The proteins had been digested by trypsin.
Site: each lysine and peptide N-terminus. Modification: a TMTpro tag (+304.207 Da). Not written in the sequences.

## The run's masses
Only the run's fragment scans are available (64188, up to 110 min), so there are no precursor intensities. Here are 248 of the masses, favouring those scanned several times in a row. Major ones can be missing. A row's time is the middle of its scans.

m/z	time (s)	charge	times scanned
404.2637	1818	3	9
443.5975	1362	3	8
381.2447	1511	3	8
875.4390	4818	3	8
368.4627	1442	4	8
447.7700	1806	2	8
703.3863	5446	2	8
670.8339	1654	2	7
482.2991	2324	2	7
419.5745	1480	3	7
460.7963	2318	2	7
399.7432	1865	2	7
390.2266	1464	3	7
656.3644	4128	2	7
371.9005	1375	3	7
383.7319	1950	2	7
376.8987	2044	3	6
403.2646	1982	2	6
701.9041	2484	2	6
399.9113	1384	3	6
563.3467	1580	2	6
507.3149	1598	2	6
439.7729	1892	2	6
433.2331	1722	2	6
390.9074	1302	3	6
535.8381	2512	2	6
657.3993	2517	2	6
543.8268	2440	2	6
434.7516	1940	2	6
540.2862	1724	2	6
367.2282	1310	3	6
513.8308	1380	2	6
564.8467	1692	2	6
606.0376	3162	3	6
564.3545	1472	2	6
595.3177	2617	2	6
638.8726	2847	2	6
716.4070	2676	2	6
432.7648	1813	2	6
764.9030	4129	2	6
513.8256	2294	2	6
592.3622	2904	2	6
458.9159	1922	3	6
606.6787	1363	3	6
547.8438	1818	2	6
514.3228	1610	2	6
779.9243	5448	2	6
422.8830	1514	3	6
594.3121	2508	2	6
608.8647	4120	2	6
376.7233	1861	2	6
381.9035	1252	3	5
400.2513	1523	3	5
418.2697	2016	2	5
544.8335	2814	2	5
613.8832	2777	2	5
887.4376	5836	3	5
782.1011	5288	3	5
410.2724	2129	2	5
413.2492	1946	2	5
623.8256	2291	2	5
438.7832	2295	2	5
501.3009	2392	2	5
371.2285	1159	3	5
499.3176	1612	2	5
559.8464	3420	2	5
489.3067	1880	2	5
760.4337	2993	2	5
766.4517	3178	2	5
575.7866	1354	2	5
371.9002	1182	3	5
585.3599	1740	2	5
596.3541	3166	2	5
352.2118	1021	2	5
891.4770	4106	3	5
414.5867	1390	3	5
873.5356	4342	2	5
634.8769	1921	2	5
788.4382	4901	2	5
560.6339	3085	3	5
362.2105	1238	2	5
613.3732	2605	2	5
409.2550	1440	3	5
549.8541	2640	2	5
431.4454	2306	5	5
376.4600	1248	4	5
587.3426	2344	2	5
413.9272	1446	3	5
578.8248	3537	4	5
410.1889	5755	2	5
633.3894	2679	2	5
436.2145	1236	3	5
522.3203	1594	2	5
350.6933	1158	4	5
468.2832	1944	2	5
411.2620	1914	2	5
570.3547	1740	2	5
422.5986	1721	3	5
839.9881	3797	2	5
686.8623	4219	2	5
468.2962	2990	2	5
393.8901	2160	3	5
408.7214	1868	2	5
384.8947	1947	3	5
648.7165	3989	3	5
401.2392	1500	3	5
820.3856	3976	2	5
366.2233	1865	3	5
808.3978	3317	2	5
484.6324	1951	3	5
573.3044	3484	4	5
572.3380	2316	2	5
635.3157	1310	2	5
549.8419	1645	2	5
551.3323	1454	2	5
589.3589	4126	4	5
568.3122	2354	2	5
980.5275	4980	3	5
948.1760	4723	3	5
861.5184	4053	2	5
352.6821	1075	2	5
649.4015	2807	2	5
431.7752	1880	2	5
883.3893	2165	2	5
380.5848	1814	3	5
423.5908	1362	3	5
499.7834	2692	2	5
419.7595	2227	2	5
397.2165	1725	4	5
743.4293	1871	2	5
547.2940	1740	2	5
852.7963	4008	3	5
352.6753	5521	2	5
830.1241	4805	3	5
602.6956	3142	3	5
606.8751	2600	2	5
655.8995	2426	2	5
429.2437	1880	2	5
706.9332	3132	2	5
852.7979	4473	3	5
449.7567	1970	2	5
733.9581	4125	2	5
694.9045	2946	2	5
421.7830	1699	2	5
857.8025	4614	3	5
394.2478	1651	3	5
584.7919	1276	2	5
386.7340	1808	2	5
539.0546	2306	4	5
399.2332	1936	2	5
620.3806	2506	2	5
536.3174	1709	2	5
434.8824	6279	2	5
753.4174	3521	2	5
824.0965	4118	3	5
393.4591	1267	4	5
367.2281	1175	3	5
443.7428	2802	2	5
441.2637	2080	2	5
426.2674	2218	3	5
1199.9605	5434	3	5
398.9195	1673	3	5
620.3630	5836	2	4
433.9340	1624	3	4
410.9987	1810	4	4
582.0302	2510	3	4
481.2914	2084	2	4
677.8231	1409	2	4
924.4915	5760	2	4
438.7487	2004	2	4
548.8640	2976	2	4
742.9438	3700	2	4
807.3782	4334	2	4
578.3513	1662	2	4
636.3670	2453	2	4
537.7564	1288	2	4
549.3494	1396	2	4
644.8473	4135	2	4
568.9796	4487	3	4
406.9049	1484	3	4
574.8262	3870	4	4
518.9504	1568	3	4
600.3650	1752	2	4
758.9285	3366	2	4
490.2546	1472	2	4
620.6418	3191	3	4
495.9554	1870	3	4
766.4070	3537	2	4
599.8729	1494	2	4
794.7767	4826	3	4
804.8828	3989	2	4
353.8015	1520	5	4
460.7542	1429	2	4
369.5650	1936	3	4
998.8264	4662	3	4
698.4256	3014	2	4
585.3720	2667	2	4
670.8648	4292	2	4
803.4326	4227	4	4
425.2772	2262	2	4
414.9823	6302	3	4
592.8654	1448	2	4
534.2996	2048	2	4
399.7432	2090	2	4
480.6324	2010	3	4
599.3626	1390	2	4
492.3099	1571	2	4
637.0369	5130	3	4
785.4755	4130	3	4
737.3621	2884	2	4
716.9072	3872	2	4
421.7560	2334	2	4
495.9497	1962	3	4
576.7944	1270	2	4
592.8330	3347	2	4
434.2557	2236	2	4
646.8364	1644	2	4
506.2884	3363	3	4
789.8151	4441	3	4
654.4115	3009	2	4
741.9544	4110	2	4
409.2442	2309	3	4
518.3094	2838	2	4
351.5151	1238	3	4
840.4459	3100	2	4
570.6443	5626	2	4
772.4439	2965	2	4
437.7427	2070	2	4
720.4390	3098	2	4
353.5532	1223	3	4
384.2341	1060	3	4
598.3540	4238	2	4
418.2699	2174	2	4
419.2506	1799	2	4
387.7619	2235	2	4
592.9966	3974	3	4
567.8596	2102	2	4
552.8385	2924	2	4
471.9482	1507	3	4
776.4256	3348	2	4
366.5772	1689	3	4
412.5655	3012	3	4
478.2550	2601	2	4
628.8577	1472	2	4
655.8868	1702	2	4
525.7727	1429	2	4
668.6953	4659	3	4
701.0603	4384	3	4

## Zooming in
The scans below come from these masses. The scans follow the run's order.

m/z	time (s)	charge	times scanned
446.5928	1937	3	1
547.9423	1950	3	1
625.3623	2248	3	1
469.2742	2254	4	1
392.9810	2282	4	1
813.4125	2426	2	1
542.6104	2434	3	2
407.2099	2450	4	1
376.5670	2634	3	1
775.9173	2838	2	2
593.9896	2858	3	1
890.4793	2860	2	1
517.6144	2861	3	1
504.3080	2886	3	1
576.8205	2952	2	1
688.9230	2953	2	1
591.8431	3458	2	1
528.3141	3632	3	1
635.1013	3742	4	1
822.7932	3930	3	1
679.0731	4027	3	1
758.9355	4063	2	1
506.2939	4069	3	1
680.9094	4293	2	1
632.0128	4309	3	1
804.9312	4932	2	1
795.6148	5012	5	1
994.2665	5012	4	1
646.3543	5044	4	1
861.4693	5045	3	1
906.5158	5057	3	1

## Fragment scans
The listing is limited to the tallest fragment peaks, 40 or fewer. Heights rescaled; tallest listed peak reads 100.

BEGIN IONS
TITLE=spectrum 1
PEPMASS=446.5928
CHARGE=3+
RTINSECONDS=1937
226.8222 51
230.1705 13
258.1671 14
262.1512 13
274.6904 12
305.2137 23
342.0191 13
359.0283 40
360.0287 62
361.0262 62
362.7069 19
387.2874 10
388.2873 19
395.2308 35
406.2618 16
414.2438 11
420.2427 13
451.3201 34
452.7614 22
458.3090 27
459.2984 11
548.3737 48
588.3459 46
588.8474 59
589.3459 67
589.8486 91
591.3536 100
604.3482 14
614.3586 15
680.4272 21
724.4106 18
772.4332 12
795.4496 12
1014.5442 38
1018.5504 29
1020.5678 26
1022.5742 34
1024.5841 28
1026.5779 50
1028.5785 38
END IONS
Interpretation: THAHELLGR
Estimated confidence: 0.90
Close rivals: n/a
Fragment assignments: whole tag = 305.2137; y6^2 = 362.7069; b1 = 406.2618; y4 = 458.3090; b3 = 614.3586; y6 = 724.4106; y7 = 795.4496

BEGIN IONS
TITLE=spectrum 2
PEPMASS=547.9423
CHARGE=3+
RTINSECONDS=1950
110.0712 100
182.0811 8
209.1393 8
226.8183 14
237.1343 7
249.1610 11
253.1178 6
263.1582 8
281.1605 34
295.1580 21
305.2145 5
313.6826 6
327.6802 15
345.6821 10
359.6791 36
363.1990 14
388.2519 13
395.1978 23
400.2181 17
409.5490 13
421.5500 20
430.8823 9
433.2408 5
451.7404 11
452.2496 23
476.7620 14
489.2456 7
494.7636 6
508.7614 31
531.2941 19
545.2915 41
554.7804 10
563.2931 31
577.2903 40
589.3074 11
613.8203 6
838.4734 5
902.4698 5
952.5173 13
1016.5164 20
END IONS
Interpretation: M(ox)HEALNHHVAY
Estimated confidence: 0.99
Close rivals: n/a
Fragment assignments: immonium H = 110.0712; y1 = 182.0811; int HV-CO = 209.1393; int HV = 237.1343; y2 = 253.1178; b2^2 = 295.1580; whole tag = 305.2145; b3^2 = 359.6791; b4^2 = 395.1978; b5^2 = 451.7404; b1 = 452.2496; y4 = 489.2456; b6^2 = 508.7614; b7^2 = 577.2903; b2 = 589.3074; b5-CH4SO = 838.4734; b5 = 902.4698; b6-CH4SO = 952.5173; b6 = 1016.5164

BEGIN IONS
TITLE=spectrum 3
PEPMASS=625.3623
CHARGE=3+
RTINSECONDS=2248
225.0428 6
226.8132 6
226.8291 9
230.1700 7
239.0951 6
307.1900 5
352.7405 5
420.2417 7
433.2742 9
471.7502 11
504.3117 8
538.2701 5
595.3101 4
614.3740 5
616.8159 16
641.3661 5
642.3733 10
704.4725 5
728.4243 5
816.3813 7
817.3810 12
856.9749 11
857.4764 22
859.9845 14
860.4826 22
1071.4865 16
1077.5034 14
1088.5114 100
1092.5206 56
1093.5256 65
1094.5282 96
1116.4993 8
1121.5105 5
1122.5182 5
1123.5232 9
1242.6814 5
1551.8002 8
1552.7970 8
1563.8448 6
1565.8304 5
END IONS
Interpretation: DVITHGQDKPR
Estimated confidence: 0.90
Close rivals: n/a
Fragment assignments: y3^2 = 352.7405; b1 = 420.2417; b3-H2O = 614.3740; y3 = 704.4725; y8 = 1242.6814

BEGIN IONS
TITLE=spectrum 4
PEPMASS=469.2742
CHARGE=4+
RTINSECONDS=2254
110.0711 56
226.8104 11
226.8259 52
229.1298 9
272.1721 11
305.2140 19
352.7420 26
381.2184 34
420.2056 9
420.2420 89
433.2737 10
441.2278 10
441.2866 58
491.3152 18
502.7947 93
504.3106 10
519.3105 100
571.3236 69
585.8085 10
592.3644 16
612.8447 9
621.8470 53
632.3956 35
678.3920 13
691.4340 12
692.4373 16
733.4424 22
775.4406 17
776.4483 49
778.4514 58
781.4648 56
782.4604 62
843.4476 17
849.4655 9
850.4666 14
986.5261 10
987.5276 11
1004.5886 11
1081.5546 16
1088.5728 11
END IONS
Interpretation: DVITHGQDKPR
Estimated confidence: 0.99
Close rivals: n/a
Fragment assignments: immonium H = 110.0711; y2 = 272.1721; whole tag = 305.2140; y3^2 = 352.7420; y7^3 = 381.2184; b1 = 420.2420; a2 = 491.3152; y6^2 = 502.7947; b2 = 519.3105; y7^2 = 571.3236; b8^2 = 585.8085; y8-H2O^2 = 612.8447; y8^2 = 621.8470; b3 = 632.3956; y9^2 = 678.3920; b4 = 733.4424; y6 = 1004.5886

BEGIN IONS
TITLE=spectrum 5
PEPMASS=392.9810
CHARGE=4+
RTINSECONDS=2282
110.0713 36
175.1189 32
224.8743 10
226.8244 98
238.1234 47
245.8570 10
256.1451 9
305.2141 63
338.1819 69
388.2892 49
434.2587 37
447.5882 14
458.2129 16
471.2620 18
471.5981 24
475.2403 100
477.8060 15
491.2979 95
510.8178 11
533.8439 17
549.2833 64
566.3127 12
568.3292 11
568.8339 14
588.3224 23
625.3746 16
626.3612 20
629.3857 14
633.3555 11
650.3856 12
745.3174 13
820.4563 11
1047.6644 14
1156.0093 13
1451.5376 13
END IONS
Interpretation: EDKIHYR
Estimated confidence: 0.99
Close rivals: n/a
Fragment assignments: immonium H = 110.0713; y1 = 175.1189; y3^2 = 238.1234; whole tag = 305.2141; y2 = 338.1819; b1 = 434.2587; y3-NH3 = 458.2129; y3 = 475.2403; b3^2 = 491.2979; y5^2 = 510.8178; b2 = 549.2833; y6^2 = 568.3292; y6^2 13C = 568.8339; y4 = 588.3224

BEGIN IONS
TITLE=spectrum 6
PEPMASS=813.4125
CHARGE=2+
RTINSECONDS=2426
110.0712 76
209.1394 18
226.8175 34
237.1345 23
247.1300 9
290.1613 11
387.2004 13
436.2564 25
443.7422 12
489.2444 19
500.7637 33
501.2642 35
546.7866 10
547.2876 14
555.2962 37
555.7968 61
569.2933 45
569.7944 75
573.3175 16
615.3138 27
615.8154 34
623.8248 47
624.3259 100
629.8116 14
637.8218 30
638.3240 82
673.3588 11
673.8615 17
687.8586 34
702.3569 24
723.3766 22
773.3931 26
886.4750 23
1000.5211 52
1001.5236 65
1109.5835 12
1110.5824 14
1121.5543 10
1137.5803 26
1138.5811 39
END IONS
Relative to scan 2, this peptide measures about 15.99 Da lighter. The peaks in common include scan 2's y4. Shifted by that mass, divided by the ion's charge: that scan's b1 to 436.2564, b2 to 573.3175, b5 to 886.4750, b5^2 to 443.7422, b6 to 1000.5211.
Interpretation: MHEALNHHVAY
Estimated confidence: 0.99
Close rivals: n/a
Fragment assignments: immonium H = 110.0712; b1 = 436.2564; b5^2 = 443.7422; y4 = 489.2444; b6^2 = 500.7637; b6^2 13C = 501.2642; b7^2 = 569.2933; b2 = 573.3175; b8^2 = 637.8218; b3 = 702.3569; b4 = 773.3931; b5 = 886.4750; b6 = 1000.5211; b6 13C = 1001.5236; a7 = 1109.5835; a7 13C = 1110.5824; b7 = 1137.5803

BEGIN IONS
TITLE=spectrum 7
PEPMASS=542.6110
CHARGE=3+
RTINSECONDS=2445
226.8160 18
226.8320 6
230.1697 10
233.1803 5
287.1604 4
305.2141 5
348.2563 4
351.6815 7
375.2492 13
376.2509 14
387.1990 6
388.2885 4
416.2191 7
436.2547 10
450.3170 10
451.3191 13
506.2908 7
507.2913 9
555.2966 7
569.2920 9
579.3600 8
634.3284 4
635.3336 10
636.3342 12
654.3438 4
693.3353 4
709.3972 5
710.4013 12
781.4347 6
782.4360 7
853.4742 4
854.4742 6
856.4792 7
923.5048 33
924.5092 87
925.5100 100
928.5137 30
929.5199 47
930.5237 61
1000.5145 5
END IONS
The same neutral mass as scan 6, at another charge and at about the same time. Recurring here: scan 6's b1, b6 and b7^2.
Interpretation: MHEALNHHVAY
Estimated confidence: 0.90
Close rivals: n/a
Fragment assignments: b2^2 = 287.1604; whole tag = 305.2141; b3^2 = 351.6815; b4^2 = 387.1990; b1 = 436.2547; b2-H2O = 555.2966; b7^2 = 569.2920; b6 = 1000.5145

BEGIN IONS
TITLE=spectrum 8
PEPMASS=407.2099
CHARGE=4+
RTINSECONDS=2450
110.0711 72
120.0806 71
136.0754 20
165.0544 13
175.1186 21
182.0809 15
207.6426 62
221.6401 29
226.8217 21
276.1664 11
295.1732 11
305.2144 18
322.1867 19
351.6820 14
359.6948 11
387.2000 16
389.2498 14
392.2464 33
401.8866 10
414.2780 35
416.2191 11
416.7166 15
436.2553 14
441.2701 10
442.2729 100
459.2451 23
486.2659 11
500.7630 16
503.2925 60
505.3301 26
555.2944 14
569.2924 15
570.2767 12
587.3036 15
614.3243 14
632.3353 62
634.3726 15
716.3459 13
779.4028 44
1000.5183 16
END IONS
Same neutral mass as scan 6, at another charge and at about the same time. Recurring here: that scan's b1, b6, b6^2 and b7^2.
Interpretation: MHEALNHHVAY
Estimated confidence: 0.99
Close rivals: n/a
Fragment assignments: immonium H = 110.0711; immonium Y = 136.0754; y1 = 182.0809; whole tag = 305.2144; b3^2 = 351.6820; b4^2 = 387.2000; b1 = 436.2553; b6^2 = 500.7630; b7^2 = 569.2924; b6 = 1000.5183
Probable second peptide in the scan: SLEQHFR (3+, m/z 407.56): y1 = 175.1186; y2 = 322.1867; y3 = 459.2451; b2 = 505.3301; y4 = 587.3036; b3 = 634.3726; y5 = 716.3459

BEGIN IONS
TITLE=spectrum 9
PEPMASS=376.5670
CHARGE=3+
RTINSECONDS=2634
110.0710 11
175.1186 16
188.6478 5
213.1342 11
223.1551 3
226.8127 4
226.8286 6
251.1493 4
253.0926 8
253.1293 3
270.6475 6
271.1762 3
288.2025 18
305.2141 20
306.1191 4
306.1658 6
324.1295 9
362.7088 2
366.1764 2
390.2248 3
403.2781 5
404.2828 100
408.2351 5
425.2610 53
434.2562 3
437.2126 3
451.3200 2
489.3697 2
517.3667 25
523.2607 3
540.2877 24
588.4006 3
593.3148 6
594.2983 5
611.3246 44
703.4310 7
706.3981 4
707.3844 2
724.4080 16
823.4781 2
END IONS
Interpretation: VIADHIR
Estimated confidence: 0.99
Close rivals: n/a
Fragment assignments: immonium H = 110.0710; y1 = 175.1186; y3^2 = 213.1342; int HI-CO = 223.1551; int HI = 251.1493; int DH = 253.0926; y4^2 = 270.6475; y2-NH3 = 271.1762; y2 = 288.2025; whole tag = 305.2141; y5^2 = 306.1658; int ADH = 324.1295; y6^2 = 362.7088; int DHI = 366.1764; b1 = 404.2828; y3-NH3 = 408.2351; y3 = 425.2610; int IADH = 437.2126; a2 = 489.3697; b2 = 517.3667; y4-NH3 = 523.2607; y4 = 540.2877; b3 = 588.4006; y5-H2O = 593.3148; y5-NH3 = 594.2983; y5 = 611.3246; b4 = 703.4310; y6-H2O = 706.3981; y6-NH3 = 707.3844; y6 = 724.4080

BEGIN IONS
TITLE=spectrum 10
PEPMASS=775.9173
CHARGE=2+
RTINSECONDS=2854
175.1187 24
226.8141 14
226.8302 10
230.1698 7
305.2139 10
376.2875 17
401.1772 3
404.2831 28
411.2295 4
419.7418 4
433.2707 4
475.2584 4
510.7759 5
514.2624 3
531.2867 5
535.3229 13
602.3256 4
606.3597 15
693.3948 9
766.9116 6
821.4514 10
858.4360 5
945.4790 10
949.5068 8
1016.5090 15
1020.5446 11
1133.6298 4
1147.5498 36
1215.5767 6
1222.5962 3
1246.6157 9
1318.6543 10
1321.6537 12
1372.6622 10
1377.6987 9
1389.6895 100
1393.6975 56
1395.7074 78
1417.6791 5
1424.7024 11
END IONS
Interpretation: VMASQQALQDR
Estimated confidence: 0.99
Close rivals: n/a
Fragment assignments: y1 = 175.1187; whole tag = 305.2139; a1 = 376.2875; y3-NH3 = 401.1772; b1 = 404.2831; y4-NH3 = 514.2624; y4 = 531.2867; b2 = 535.3229; y5 = 602.3256; b3 = 606.3597; b4 = 693.3948; prec-H2O^2 = 766.9116; b5 = 821.4514; y7 = 858.4360; y8 = 945.4790; b6 = 949.5068; y9 = 1016.5090; b7 = 1020.5446; b8 = 1133.6298; y10 = 1147.5498

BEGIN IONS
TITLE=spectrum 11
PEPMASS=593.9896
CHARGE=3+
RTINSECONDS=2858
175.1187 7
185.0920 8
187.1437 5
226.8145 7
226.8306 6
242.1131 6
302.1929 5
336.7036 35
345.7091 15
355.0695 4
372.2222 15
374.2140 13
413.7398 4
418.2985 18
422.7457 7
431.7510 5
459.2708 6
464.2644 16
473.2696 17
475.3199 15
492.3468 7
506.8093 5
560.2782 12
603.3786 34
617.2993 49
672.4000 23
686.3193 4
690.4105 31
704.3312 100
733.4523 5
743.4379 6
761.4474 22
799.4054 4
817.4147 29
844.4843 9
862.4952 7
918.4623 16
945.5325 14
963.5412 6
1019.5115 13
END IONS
Interpretation: LGQSATTLSGGEAQR
Estimated confidence: 0.99
Close rivals: n/a
Fragment assignments: y1 = 175.1187; y3 = 374.2140; b1 = 418.2985; b2 = 475.3199; y5 = 560.2782; b3 = 603.3786; y6 = 617.2993; b4-H2O = 672.4000; y7-H2O = 686.3193; b4 = 690.4105; y7 = 704.3312; a5 = 733.4523; b5-H2O = 743.4379; b5 = 761.4474; y8-H2O = 799.4054; y8 = 817.4147; b6-H2O = 844.4843; b6 = 862.4952; y9 = 918.4623; b7-H2O = 945.5325; b7 = 963.5412; y10 = 1019.5115

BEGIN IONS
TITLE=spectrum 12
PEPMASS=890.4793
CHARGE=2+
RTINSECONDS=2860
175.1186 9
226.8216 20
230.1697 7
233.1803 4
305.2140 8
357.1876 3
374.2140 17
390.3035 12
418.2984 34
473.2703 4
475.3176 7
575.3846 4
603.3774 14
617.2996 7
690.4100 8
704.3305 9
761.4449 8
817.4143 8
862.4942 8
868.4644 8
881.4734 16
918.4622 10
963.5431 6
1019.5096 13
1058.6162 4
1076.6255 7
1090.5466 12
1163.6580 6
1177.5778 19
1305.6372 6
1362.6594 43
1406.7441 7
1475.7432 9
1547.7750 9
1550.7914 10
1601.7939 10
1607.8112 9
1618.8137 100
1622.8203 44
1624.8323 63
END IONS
Same neutral mass as scan 11, in a different charge state and at about the same time. Recurring here: scan 11's b7, y1, y3, y6, y7, y8, y9 and y10.
Interpretation: LGQSATTLSGGEAQR
Estimated confidence: 0.99
Close rivals: n/a
Fragment assignments: y1 = 175.1186; whole tag = 305.2140; y3-NH3 = 357.1876; y3 = 374.2140; a1 = 390.3035; b1 = 418.2984; b2 = 475.3176; a3 = 575.3846; b3 = 603.3774; y6 = 617.2996; b4 = 690.4100; y7 = 704.3305; b5 = 761.4449; y8 = 817.4143; b6 = 862.4942; prec-H2O^2 = 881.4734; y9 = 918.4622; b7 = 963.5431; y10 = 1019.5096; b8-H2O = 1058.6162; b8 = 1076.6255; y11 = 1090.5466; b9 = 1163.6580; y12 = 1177.5778; y13 = 1305.6372; y14 = 1362.6594; b12 = 1406.7441

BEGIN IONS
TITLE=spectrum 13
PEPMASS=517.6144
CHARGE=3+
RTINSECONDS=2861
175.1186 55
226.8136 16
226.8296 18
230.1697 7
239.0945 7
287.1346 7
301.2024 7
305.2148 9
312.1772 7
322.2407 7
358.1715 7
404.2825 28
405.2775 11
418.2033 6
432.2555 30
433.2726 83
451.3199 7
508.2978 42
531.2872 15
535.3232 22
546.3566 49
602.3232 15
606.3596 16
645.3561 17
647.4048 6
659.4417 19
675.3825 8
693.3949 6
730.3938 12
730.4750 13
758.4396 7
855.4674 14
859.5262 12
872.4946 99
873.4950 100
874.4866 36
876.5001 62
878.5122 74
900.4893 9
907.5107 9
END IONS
The same neutral mass as scan 10, at another charge and at about the same time. Recurring here: that scan's b1, b2, b3, b4, y1, y4 and y5.
Interpretation: VMASQQALQDR
Estimated confidence: 0.99
Close rivals: n/a
Fragment assignments: y1 = 175.1186; whole tag = 305.2148; b1 = 404.2825; y3 = 418.2033; y4 = 531.2872; b2 = 535.3232; y5 = 602.3232; b3 = 606.3596; b4-H2O = 675.3825; b4 = 693.3949
Probable second peptide in the scan: QLTPGTYQDIHPVHR (4+, m/z 517.28): y2 = 312.1772; y4 = 508.2978; b2 = 546.3566; y5 = 645.3561; b3 = 647.4048; y6 = 758.4396

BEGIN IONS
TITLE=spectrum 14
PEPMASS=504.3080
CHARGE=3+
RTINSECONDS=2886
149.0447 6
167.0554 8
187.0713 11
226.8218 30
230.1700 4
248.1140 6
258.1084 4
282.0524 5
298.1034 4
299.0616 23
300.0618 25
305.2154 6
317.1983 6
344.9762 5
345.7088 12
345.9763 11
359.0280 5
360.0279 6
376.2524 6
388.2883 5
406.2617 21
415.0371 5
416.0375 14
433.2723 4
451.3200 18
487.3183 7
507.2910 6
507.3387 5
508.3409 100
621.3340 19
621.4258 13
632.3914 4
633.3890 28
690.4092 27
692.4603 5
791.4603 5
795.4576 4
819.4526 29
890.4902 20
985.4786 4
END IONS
Interpretation: TVQGEAIGK
Estimated confidence: 0.99
Close rivals: n/a
Fragment assignments: int GE = 187.0713; int GEA = 258.1084; whole tag = 305.2154; b1 = 406.2617; y1 = 451.3200; b2-H2O = 487.3183; y2 = 508.3409; y3 = 621.4258; b3 = 633.3890; b4 = 690.4092; y4 = 692.4603; a5 = 791.4603; b5 = 819.4526; b6 = 890.4902

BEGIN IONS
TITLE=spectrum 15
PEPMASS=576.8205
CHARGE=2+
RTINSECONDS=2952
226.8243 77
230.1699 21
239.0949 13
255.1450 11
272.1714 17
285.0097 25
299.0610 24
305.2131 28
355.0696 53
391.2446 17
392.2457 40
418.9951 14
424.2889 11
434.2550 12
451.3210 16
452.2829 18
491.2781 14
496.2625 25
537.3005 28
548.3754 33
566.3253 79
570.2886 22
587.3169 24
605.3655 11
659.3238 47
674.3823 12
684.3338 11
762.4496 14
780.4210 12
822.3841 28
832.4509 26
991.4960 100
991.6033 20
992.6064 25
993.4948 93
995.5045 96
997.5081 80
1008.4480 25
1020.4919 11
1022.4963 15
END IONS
Interpretation: FNPVSER
Estimated confidence: 0.95
Close rivals: n/a
Fragment assignments: whole tag = 305.2131; a1 = 424.2889; b1 = 452.2829; b2 = 566.3253; y5-NH3 = 570.2886; y5 = 587.3169; y6-NH3 = 684.3338; b4 = 762.4496; b5-NH3 = 832.4509
Probable second peptide in the scan: SPSFGEYYSHPR (3+, m/z 577.62): y2 = 272.1714; y4 = 496.2625; y5 = 659.3238; b5 = 780.4210; y6 = 822.3841; y8 = 1008.4480

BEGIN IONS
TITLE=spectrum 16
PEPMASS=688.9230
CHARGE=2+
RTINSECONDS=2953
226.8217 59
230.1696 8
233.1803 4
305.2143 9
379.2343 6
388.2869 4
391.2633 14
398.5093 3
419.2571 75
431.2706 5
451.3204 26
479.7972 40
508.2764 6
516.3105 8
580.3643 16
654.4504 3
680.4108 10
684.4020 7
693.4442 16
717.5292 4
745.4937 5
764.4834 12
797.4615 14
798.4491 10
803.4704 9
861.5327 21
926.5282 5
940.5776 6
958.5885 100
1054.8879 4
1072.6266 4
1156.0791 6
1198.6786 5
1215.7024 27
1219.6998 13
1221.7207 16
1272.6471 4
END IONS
Interpretation: NPPAIEK
Estimated confidence: 0.99
Close rivals: n/a
Fragment assignments: whole tag = 305.2143; int PPAI = 379.2343; a1 = 391.2633; b1 = 419.2571; y5^2 = 431.2706; y1 = 451.3204; y6^2 = 479.7972; int PPAIE = 508.2764; b2 = 516.3105; y2 = 580.3643; prec-NH3^2 = 680.4108; b4 = 684.4020; y3 = 693.4442; y4 = 764.4834; y5 = 861.5327; b6 = 926.5282; y6-H2O = 940.5776; y6 = 958.5885

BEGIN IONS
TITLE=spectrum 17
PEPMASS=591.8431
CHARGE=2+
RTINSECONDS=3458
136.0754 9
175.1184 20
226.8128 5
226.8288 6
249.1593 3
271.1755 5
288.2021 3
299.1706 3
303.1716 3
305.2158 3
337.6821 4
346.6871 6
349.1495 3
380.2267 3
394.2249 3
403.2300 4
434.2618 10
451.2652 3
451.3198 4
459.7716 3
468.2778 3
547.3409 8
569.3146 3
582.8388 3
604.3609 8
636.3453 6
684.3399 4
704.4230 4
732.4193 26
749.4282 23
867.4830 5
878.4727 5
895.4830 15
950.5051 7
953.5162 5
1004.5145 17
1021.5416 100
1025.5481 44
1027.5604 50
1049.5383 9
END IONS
Interpretation: ELGQYIR
Estimated confidence: 0.99
Close rivals: n/a
Fragment assignments: immonium Y = 136.0754; y1 = 175.1184; y2-NH3 = 271.1755; y2 = 288.2021; int LGQ = 299.1706; whole tag = 305.2158; int GQY = 349.1495; y3 = 451.2652; b2 = 547.3409; prec-H2O^2 = 582.8388; b3 = 604.3609; y5 = 636.3453; a4 = 704.4230; b4 = 732.4193; y6 = 749.4282; a5 = 867.4830; b5 = 895.4830

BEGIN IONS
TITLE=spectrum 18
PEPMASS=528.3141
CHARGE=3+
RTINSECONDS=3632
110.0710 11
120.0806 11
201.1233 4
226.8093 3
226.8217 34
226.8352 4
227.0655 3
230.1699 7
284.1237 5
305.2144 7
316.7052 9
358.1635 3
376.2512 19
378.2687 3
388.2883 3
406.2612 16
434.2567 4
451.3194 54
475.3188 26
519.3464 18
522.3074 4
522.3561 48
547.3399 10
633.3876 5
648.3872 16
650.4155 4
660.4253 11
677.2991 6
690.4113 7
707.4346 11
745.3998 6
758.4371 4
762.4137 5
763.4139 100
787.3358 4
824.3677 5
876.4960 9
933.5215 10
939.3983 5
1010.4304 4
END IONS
Interpretation: TLEDLGQAK
Estimated confidence: 0.99
Close rivals: n/a
Fragment assignments: whole tag = 305.2144; a1 = 378.2687; b1 = 406.2612; y1 = 451.3194; b2 = 519.3464; prec-H2O^3 = 522.3074; y2 = 522.3561; y3-NH3 = 633.3876; b3 = 648.3872; y3 = 650.4155; y4-NH3 = 690.4113; y4 = 707.4346; b4-H2O = 745.3998; b4 = 763.4139; b5 = 876.4960; b6 = 933.5215

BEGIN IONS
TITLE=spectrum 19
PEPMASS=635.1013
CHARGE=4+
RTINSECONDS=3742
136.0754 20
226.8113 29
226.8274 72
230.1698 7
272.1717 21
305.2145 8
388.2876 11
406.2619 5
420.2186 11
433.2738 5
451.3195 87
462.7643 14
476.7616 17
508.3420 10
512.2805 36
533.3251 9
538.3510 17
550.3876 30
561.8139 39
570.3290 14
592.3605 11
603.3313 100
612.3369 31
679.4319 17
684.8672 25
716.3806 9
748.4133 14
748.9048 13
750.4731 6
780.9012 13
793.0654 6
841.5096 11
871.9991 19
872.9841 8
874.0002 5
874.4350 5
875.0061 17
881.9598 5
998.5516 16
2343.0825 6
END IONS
Interpretation: QHPDGIAVTYINSSAEVK
Estimated confidence: 0.99
Close rivals: n/a
Fragment assignments: immonium Y = 136.0754; whole tag = 305.2145; b5^2 = 420.2186; b1 = 433.2738; y1 = 451.3195; y6^2 = 462.7643; b6^2 = 476.7616; b7^2 = 512.2805; y2 = 550.3876; b8^2 = 561.8139; b2 = 570.3290; b9-H2O^2 = 603.3313; b9^2 = 612.3369; y3 = 679.4319; b10-H2O^2 = 684.8672; y4 = 750.4731

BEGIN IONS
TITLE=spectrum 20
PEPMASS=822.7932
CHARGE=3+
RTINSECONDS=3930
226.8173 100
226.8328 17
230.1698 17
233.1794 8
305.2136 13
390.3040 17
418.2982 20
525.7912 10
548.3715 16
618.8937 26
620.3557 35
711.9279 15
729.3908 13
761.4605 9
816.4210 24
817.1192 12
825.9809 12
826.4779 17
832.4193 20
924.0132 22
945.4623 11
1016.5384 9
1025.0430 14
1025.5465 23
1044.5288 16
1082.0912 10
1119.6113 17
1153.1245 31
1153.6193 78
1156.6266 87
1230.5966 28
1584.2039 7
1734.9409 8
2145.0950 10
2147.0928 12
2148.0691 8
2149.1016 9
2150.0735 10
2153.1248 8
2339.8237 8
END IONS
Interpretation: LSDIAKGEVESGPASIER
Estimated confidence: 0.90
Close rivals: n/a
Fragment assignments: whole tag = 305.2136; a1 = 390.3040; b1 = 418.2982; b6^2 = 618.8937; b3 = 620.3557; b8^2 = 711.9279; y7 = 729.3908; b9^2 = 761.4605; y8 = 816.4210; prec-NH3^3 = 817.1192; b10^2 = 825.9809; b10^2 13C = 826.4779; y15^2 = 924.0132; y9 = 945.4623; y17-NH3^2 = 1016.5384; y17^2 = 1025.0430; y17^2 13C = 1025.5465; y10 = 1044.5288; y12 = 1230.5966

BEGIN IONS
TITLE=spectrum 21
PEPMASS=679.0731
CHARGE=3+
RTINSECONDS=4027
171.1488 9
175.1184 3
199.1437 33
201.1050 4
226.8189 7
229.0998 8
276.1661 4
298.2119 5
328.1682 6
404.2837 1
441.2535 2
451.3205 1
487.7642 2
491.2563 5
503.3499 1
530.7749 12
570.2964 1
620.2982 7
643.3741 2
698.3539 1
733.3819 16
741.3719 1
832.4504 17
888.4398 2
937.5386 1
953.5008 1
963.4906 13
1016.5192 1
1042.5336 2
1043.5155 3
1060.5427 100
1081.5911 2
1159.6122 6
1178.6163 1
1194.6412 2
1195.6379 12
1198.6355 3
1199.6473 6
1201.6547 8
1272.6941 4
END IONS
Interpretation: VSRDPDVVLLADK
Estimated confidence: 0.90
Close rivals: n/a
Fragment assignments: b1 = 404.2837; y1 = 451.3205; b6^2 = 487.7642; b9^2 = 643.3741

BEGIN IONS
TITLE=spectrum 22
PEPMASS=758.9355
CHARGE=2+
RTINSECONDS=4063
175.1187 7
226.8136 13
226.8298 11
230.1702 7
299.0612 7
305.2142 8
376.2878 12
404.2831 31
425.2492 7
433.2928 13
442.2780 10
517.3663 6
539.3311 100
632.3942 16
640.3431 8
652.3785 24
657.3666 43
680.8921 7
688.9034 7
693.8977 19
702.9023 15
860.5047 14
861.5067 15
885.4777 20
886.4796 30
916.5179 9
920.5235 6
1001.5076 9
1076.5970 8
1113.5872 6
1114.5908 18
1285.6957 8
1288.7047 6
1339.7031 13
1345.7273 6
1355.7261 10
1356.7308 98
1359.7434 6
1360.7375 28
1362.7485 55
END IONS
Interpretation: VIDIDQSPIGR
Estimated confidence: 0.99
Close rivals: n/a
Fragment assignments: y1 = 175.1187; whole tag = 305.2142; a1 = 376.2878; b1 = 404.2831; y4-NH3 = 425.2492; y4 = 442.2780; b2 = 517.3663; b3 = 632.3942; y6-NH3 = 640.3431; y6 = 657.3666; b5 = 860.5047; b5 13C = 861.5067; y8 = 885.4777; y10 = 1113.5872

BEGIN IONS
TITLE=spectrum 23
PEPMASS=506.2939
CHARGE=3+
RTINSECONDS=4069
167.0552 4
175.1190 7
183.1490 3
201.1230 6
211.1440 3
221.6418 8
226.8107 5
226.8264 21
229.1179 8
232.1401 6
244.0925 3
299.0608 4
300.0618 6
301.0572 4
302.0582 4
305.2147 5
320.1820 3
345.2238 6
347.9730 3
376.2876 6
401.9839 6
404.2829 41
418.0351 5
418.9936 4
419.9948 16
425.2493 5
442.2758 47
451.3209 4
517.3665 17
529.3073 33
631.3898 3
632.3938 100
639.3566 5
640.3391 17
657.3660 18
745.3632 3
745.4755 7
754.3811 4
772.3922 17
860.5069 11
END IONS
Same neutral mass as scan 22, in a different charge state and at about the same time. Shared peaks include scan 22's b1, b2, b3, b5, y1, y4 and y6.
Interpretation: VIDIDQSPIGR
Estimated confidence: 0.99
Close rivals: n/a
Fragment assignments: y1 = 175.1190; int PI-CO = 183.1490; int ID-CO = 201.1230; int PI = 211.1440; y4^2 = 221.6418; int ID = 229.1179; y2 = 232.1401; int DQ = 244.0925; whole tag = 305.2147; y6-H2O^2 = 320.1820; y3 = 345.2238; a1 = 376.2876; b1 = 404.2829; y4-NH3 = 425.2493; y4 = 442.2758; b2 = 517.3665; y5 = 529.3073; b3 = 632.3938; y6-H2O = 639.3566; y6-NH3 = 640.3391; y6 = 657.3660; b4 = 745.4755; y7-H2O = 754.3811; y7 = 772.3922; b5 = 860.5069

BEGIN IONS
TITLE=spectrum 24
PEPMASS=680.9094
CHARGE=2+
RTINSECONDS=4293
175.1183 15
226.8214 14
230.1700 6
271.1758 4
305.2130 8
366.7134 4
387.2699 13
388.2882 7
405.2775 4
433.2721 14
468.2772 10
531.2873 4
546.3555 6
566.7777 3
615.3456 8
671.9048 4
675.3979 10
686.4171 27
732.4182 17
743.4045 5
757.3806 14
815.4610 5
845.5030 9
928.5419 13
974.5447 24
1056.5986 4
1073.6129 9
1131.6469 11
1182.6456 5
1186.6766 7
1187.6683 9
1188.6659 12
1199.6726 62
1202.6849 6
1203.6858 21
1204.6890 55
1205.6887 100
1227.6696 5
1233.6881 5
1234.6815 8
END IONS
Interpretation: QLEGLEVLR
Estimated confidence: 0.99
Close rivals: n/a
Fragment assignments: y1 = 175.1183; y2-NH3 = 271.1758; whole tag = 305.2130; y3 = 387.2699; a1 = 405.2775; b1 = 433.2721; b2 = 546.3555; prec-H2O^2 = 671.9048; b3 = 675.3979; y6 = 686.4171; b4 = 732.4182; y7 = 815.4610; b5 = 845.5030; y8 = 928.5419; b6 = 974.5447; b7 = 1073.6129

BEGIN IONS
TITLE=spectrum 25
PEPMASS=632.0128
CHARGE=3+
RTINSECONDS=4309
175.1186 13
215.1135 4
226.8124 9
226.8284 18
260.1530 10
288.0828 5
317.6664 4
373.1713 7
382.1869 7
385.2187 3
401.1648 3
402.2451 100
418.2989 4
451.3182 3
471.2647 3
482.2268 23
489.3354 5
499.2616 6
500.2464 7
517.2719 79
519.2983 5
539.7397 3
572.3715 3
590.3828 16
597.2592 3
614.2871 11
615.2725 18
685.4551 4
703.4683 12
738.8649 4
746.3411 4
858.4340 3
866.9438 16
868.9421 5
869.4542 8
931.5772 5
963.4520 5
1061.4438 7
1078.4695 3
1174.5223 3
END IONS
Interpretation: LATIIDAEEDSTRR
Estimated confidence: 0.99
Close rivals: n/a
Fragment assignments: y1 = 175.1186; y4^2 = 260.1530; y5^2 = 317.6664; y6^2 = 382.1869; b1 = 418.2989; y8^2 = 482.2268; b2 = 489.3354; y4 = 519.2983; y9^2 = 539.7397; b3-H2O = 572.3715; b3 = 590.3828; b4-H2O = 685.4551; b4 = 703.4683; y13^2 = 738.8649; y6-NH3 = 746.3411; b6 = 931.5772; y8 = 963.4520; y9-NH3 = 1061.4438; y9 = 1078.4695; y10-NH3 = 1174.5223

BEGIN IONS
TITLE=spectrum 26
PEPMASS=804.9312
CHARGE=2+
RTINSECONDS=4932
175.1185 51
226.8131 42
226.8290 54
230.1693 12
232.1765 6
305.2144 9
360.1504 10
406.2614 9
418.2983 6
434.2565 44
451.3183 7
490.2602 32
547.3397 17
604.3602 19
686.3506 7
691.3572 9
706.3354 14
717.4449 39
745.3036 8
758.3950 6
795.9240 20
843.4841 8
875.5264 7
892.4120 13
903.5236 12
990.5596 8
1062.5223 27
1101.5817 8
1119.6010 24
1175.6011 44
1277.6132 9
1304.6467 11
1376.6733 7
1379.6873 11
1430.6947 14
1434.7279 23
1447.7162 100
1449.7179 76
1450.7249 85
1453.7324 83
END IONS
Interpretation: ELGLWSELSDR
Estimated confidence: 0.99
Close rivals: n/a
Fragment assignments: y1 = 175.1185; whole tag = 305.2144; y3-NH3 = 360.1504; a1 = 406.2614; b1 = 434.2565; y4 = 490.2602; b2 = 547.3397; b3 = 604.3602; y6 = 706.3354; b4 = 717.4449; prec-H2O^2 = 795.9240; a5 = 875.5264; y7 = 892.4120; b5 = 903.5236; b6 = 990.5596; y9 = 1062.5223; b7-H2O = 1101.5817; b7 = 1119.6010; y10 = 1175.6011; b10 = 1434.7279

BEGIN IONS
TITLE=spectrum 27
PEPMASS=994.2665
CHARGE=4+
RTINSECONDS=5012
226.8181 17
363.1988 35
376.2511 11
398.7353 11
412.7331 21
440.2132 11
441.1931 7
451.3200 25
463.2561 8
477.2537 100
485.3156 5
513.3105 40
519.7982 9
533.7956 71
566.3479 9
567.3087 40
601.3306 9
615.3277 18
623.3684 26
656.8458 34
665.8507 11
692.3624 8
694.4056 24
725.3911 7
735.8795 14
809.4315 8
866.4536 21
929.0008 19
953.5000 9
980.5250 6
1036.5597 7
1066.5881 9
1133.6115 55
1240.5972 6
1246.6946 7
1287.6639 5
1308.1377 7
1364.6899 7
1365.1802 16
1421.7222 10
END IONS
Interpretation: AHPDVELYTASIDQGLNEHGYIIPGLGDAGDK
Estimated confidence: 0.99
Close rivals: n/a
Fragment assignments: b4^2 = 363.1988; b1 = 376.2511; b5^2 = 412.7331; int PGLGD = 440.2132; y1 = 451.3200; b6^2 = 477.2537; a2 = 485.3156; b2 = 513.3105; b7^2 = 533.7956; y2 = 566.3479; y9^2 = 567.3087; b8^2 = 615.3277; y3 = 623.3684; b9-H2O^2 = 656.8458; b9^2 = 665.8507; b10-H2O^2 = 692.3624; y4 = 694.4056; b4 = 725.3911; b11-H2O^2 = 735.8795; y5 = 809.4315; y6 = 866.4536; b6 = 953.5000; y8 = 1036.5597; b7 = 1066.5881; y9 = 1133.6115; y10 = 1246.6946; b21^2 = 1308.1377; b22^2 = 1364.6899; b22^2 13C = 1365.1802

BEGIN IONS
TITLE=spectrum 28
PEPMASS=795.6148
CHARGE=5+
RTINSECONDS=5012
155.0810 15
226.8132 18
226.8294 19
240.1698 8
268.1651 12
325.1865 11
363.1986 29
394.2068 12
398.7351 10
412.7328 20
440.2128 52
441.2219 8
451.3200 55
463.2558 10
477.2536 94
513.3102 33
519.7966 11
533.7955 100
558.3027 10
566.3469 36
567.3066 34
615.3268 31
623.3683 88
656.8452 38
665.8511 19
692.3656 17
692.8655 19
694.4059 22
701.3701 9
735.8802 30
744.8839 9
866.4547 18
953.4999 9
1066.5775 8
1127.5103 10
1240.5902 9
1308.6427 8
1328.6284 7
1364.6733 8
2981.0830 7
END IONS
The same neutral mass as scan 27, in a different charge state and at about the same time. Shared peaks include that scan's b9^2, b22^2, y1, y2, y3, y4, y6 and y9^2.
Interpretation: AHPDVELYTASIDQGLNEHGYIIPGLGDAGDK
Estimated confidence: 0.99
Close rivals: n/a
Fragment assignments: int PG = 155.0810; int IPG = 268.1651; int PGLG = 325.1865; b4^2 = 363.1986; b5^2 = 412.7328; int PGLGD = 440.2128; y1 = 451.3200; b6^2 = 477.2536; b2 = 513.3102; b7^2 = 533.7955; y9-H2O^2 = 558.3027; y2 = 566.3469; y9^2 = 567.3066; b8^2 = 615.3268; y3 = 623.3683; b9-H2O^2 = 656.8452; b9^2 = 665.8511; b10-H2O^2 = 692.3656; b10-H2O^2 13C = 692.8655; y4 = 694.4059; b10^2 = 701.3701; b11-H2O^2 = 735.8802; b11^2 = 744.8839; y6 = 866.4547; b6 = 953.4999; b7 = 1066.5775; b22^2 = 1364.6733

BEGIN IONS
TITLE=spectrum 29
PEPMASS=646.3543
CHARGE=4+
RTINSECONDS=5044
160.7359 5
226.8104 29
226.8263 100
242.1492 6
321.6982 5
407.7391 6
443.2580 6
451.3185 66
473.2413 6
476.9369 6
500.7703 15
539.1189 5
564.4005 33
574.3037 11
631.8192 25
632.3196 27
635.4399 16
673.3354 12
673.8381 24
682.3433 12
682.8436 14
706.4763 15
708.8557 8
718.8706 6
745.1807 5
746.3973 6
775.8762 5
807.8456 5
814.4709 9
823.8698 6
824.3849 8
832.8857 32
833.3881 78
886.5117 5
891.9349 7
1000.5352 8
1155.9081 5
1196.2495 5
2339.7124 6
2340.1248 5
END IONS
Interpretation: THVTAADFDTADDIVAALK
Estimated confidence: 0.99
Close rivals: n/a
Fragment assignments: int VAA = 242.1492; b3^2 = 321.6982; b5^2 = 407.7391; b6^2 = 443.2580; y1 = 451.3185; b7^2 = 500.7703; y2 = 564.4005; b8^2 = 574.3037; b9^2 = 631.8192; b9^2 13C = 632.3196; y3 = 635.4399; b10-H2O^2 = 673.3354; b10^2 = 682.3433; b10^2 13C = 682.8436; y4 = 706.4763; b11-H2O^2 = 708.8557; b5 = 814.4709; b13^2 = 832.8857; b7 = 1000.5352

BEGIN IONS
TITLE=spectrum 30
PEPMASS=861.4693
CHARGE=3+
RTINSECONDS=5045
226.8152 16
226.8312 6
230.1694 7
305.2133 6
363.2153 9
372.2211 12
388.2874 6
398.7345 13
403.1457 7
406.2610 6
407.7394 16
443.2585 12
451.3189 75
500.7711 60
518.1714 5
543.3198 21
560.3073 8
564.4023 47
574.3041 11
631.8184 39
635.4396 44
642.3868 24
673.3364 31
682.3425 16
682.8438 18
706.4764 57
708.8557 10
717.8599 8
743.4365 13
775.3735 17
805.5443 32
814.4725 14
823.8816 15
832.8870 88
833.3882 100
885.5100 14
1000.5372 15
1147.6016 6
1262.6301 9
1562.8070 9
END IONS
The same neutral mass as scan 29, at another charge and at about the same time. Recurring here: scan 29's b8^2, b9^2, b10^2, b13^2, y1, y2, y3 and y4.
Interpretation: THVTAADFDTADDIVAALK
Estimated confidence: 0.99
Close rivals: n/a
Fragment assignments: whole tag = 305.2133; b4-H2O^2 = 363.2153; b4^2 = 372.2211; b5-H2O^2 = 398.7345; int DTAD = 403.1457; b1 = 406.2610; b5^2 = 407.7394; b6^2 = 443.2585; y1 = 451.3189; b7^2 = 500.7711; b2 = 543.3198; y2 = 564.4023; b8^2 = 574.3041; b9^2 = 631.8184; y3 = 635.4396; b3 = 642.3868; b10-H2O^2 = 673.3364; b10^2 = 682.3425; b10^2 13C = 682.8438; y4 = 706.4764; b11-H2O^2 = 708.8557; b11^2 = 717.8599; b4 = 743.4365; b12^2 = 775.3735; y5 = 805.5443; b5 = 814.4725; b13-H2O^2 = 823.8816; b13^2 = 832.8870; b13^2 13C = 833.3882; b6 = 885.5100; b7 = 1000.5372; b8 = 1147.6016; b9 = 1262.6301

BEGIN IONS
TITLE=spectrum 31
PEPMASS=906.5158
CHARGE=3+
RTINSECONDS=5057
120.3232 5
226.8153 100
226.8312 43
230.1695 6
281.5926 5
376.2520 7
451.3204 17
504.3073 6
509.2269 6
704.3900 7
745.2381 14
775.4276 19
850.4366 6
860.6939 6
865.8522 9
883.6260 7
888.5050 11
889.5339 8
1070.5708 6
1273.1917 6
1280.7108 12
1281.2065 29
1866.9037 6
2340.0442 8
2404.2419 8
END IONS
Interpretation: no peptide assigned

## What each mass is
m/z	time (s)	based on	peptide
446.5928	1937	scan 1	THAHELLGR
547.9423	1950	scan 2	M(ox)HEALNHHVAY
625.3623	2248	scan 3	DVITHGQDKPR
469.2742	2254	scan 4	DVITHGQDKPR
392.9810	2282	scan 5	EDKIHYR
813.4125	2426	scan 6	MHEALNHHVAY
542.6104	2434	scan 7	MHEALNHHVAY
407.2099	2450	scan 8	MHEALNHHVAY
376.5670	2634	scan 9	VIADHIR
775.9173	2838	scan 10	VMASQQALQDR
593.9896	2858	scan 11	LGQSATTLSGGEAQR
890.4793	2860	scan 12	LGQSATTLSGGEAQR
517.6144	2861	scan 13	VMASQQALQDR
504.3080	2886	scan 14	TVQGEAIGK
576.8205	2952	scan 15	FNPVSER
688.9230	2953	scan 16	NPPAIEK
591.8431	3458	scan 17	ELGQYIR
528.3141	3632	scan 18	TLEDLGQAK
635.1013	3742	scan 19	QHPDGIAVTYINSSAEVK
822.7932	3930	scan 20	LSDIAKGEVESGPASIER
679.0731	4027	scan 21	VSRDPDVVLLADK
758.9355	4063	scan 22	VIDIDQSPIGR
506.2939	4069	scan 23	VIDIDQSPIGR
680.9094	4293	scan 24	QLEGLEVLR
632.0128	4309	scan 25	LATIIDAEEDSTRR
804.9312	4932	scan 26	ELGLWSELSDR
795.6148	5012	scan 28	AHPDVELYTASIDQGLNEHGYIIPGLGDAGDK
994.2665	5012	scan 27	AHPDVELYTASIDQGLNEHGYIIPGLGDAGDK
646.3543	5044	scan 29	THVTAADFDTADDIVAALK
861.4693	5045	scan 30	THVTAADFDTADDIVAALK
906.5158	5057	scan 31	unknown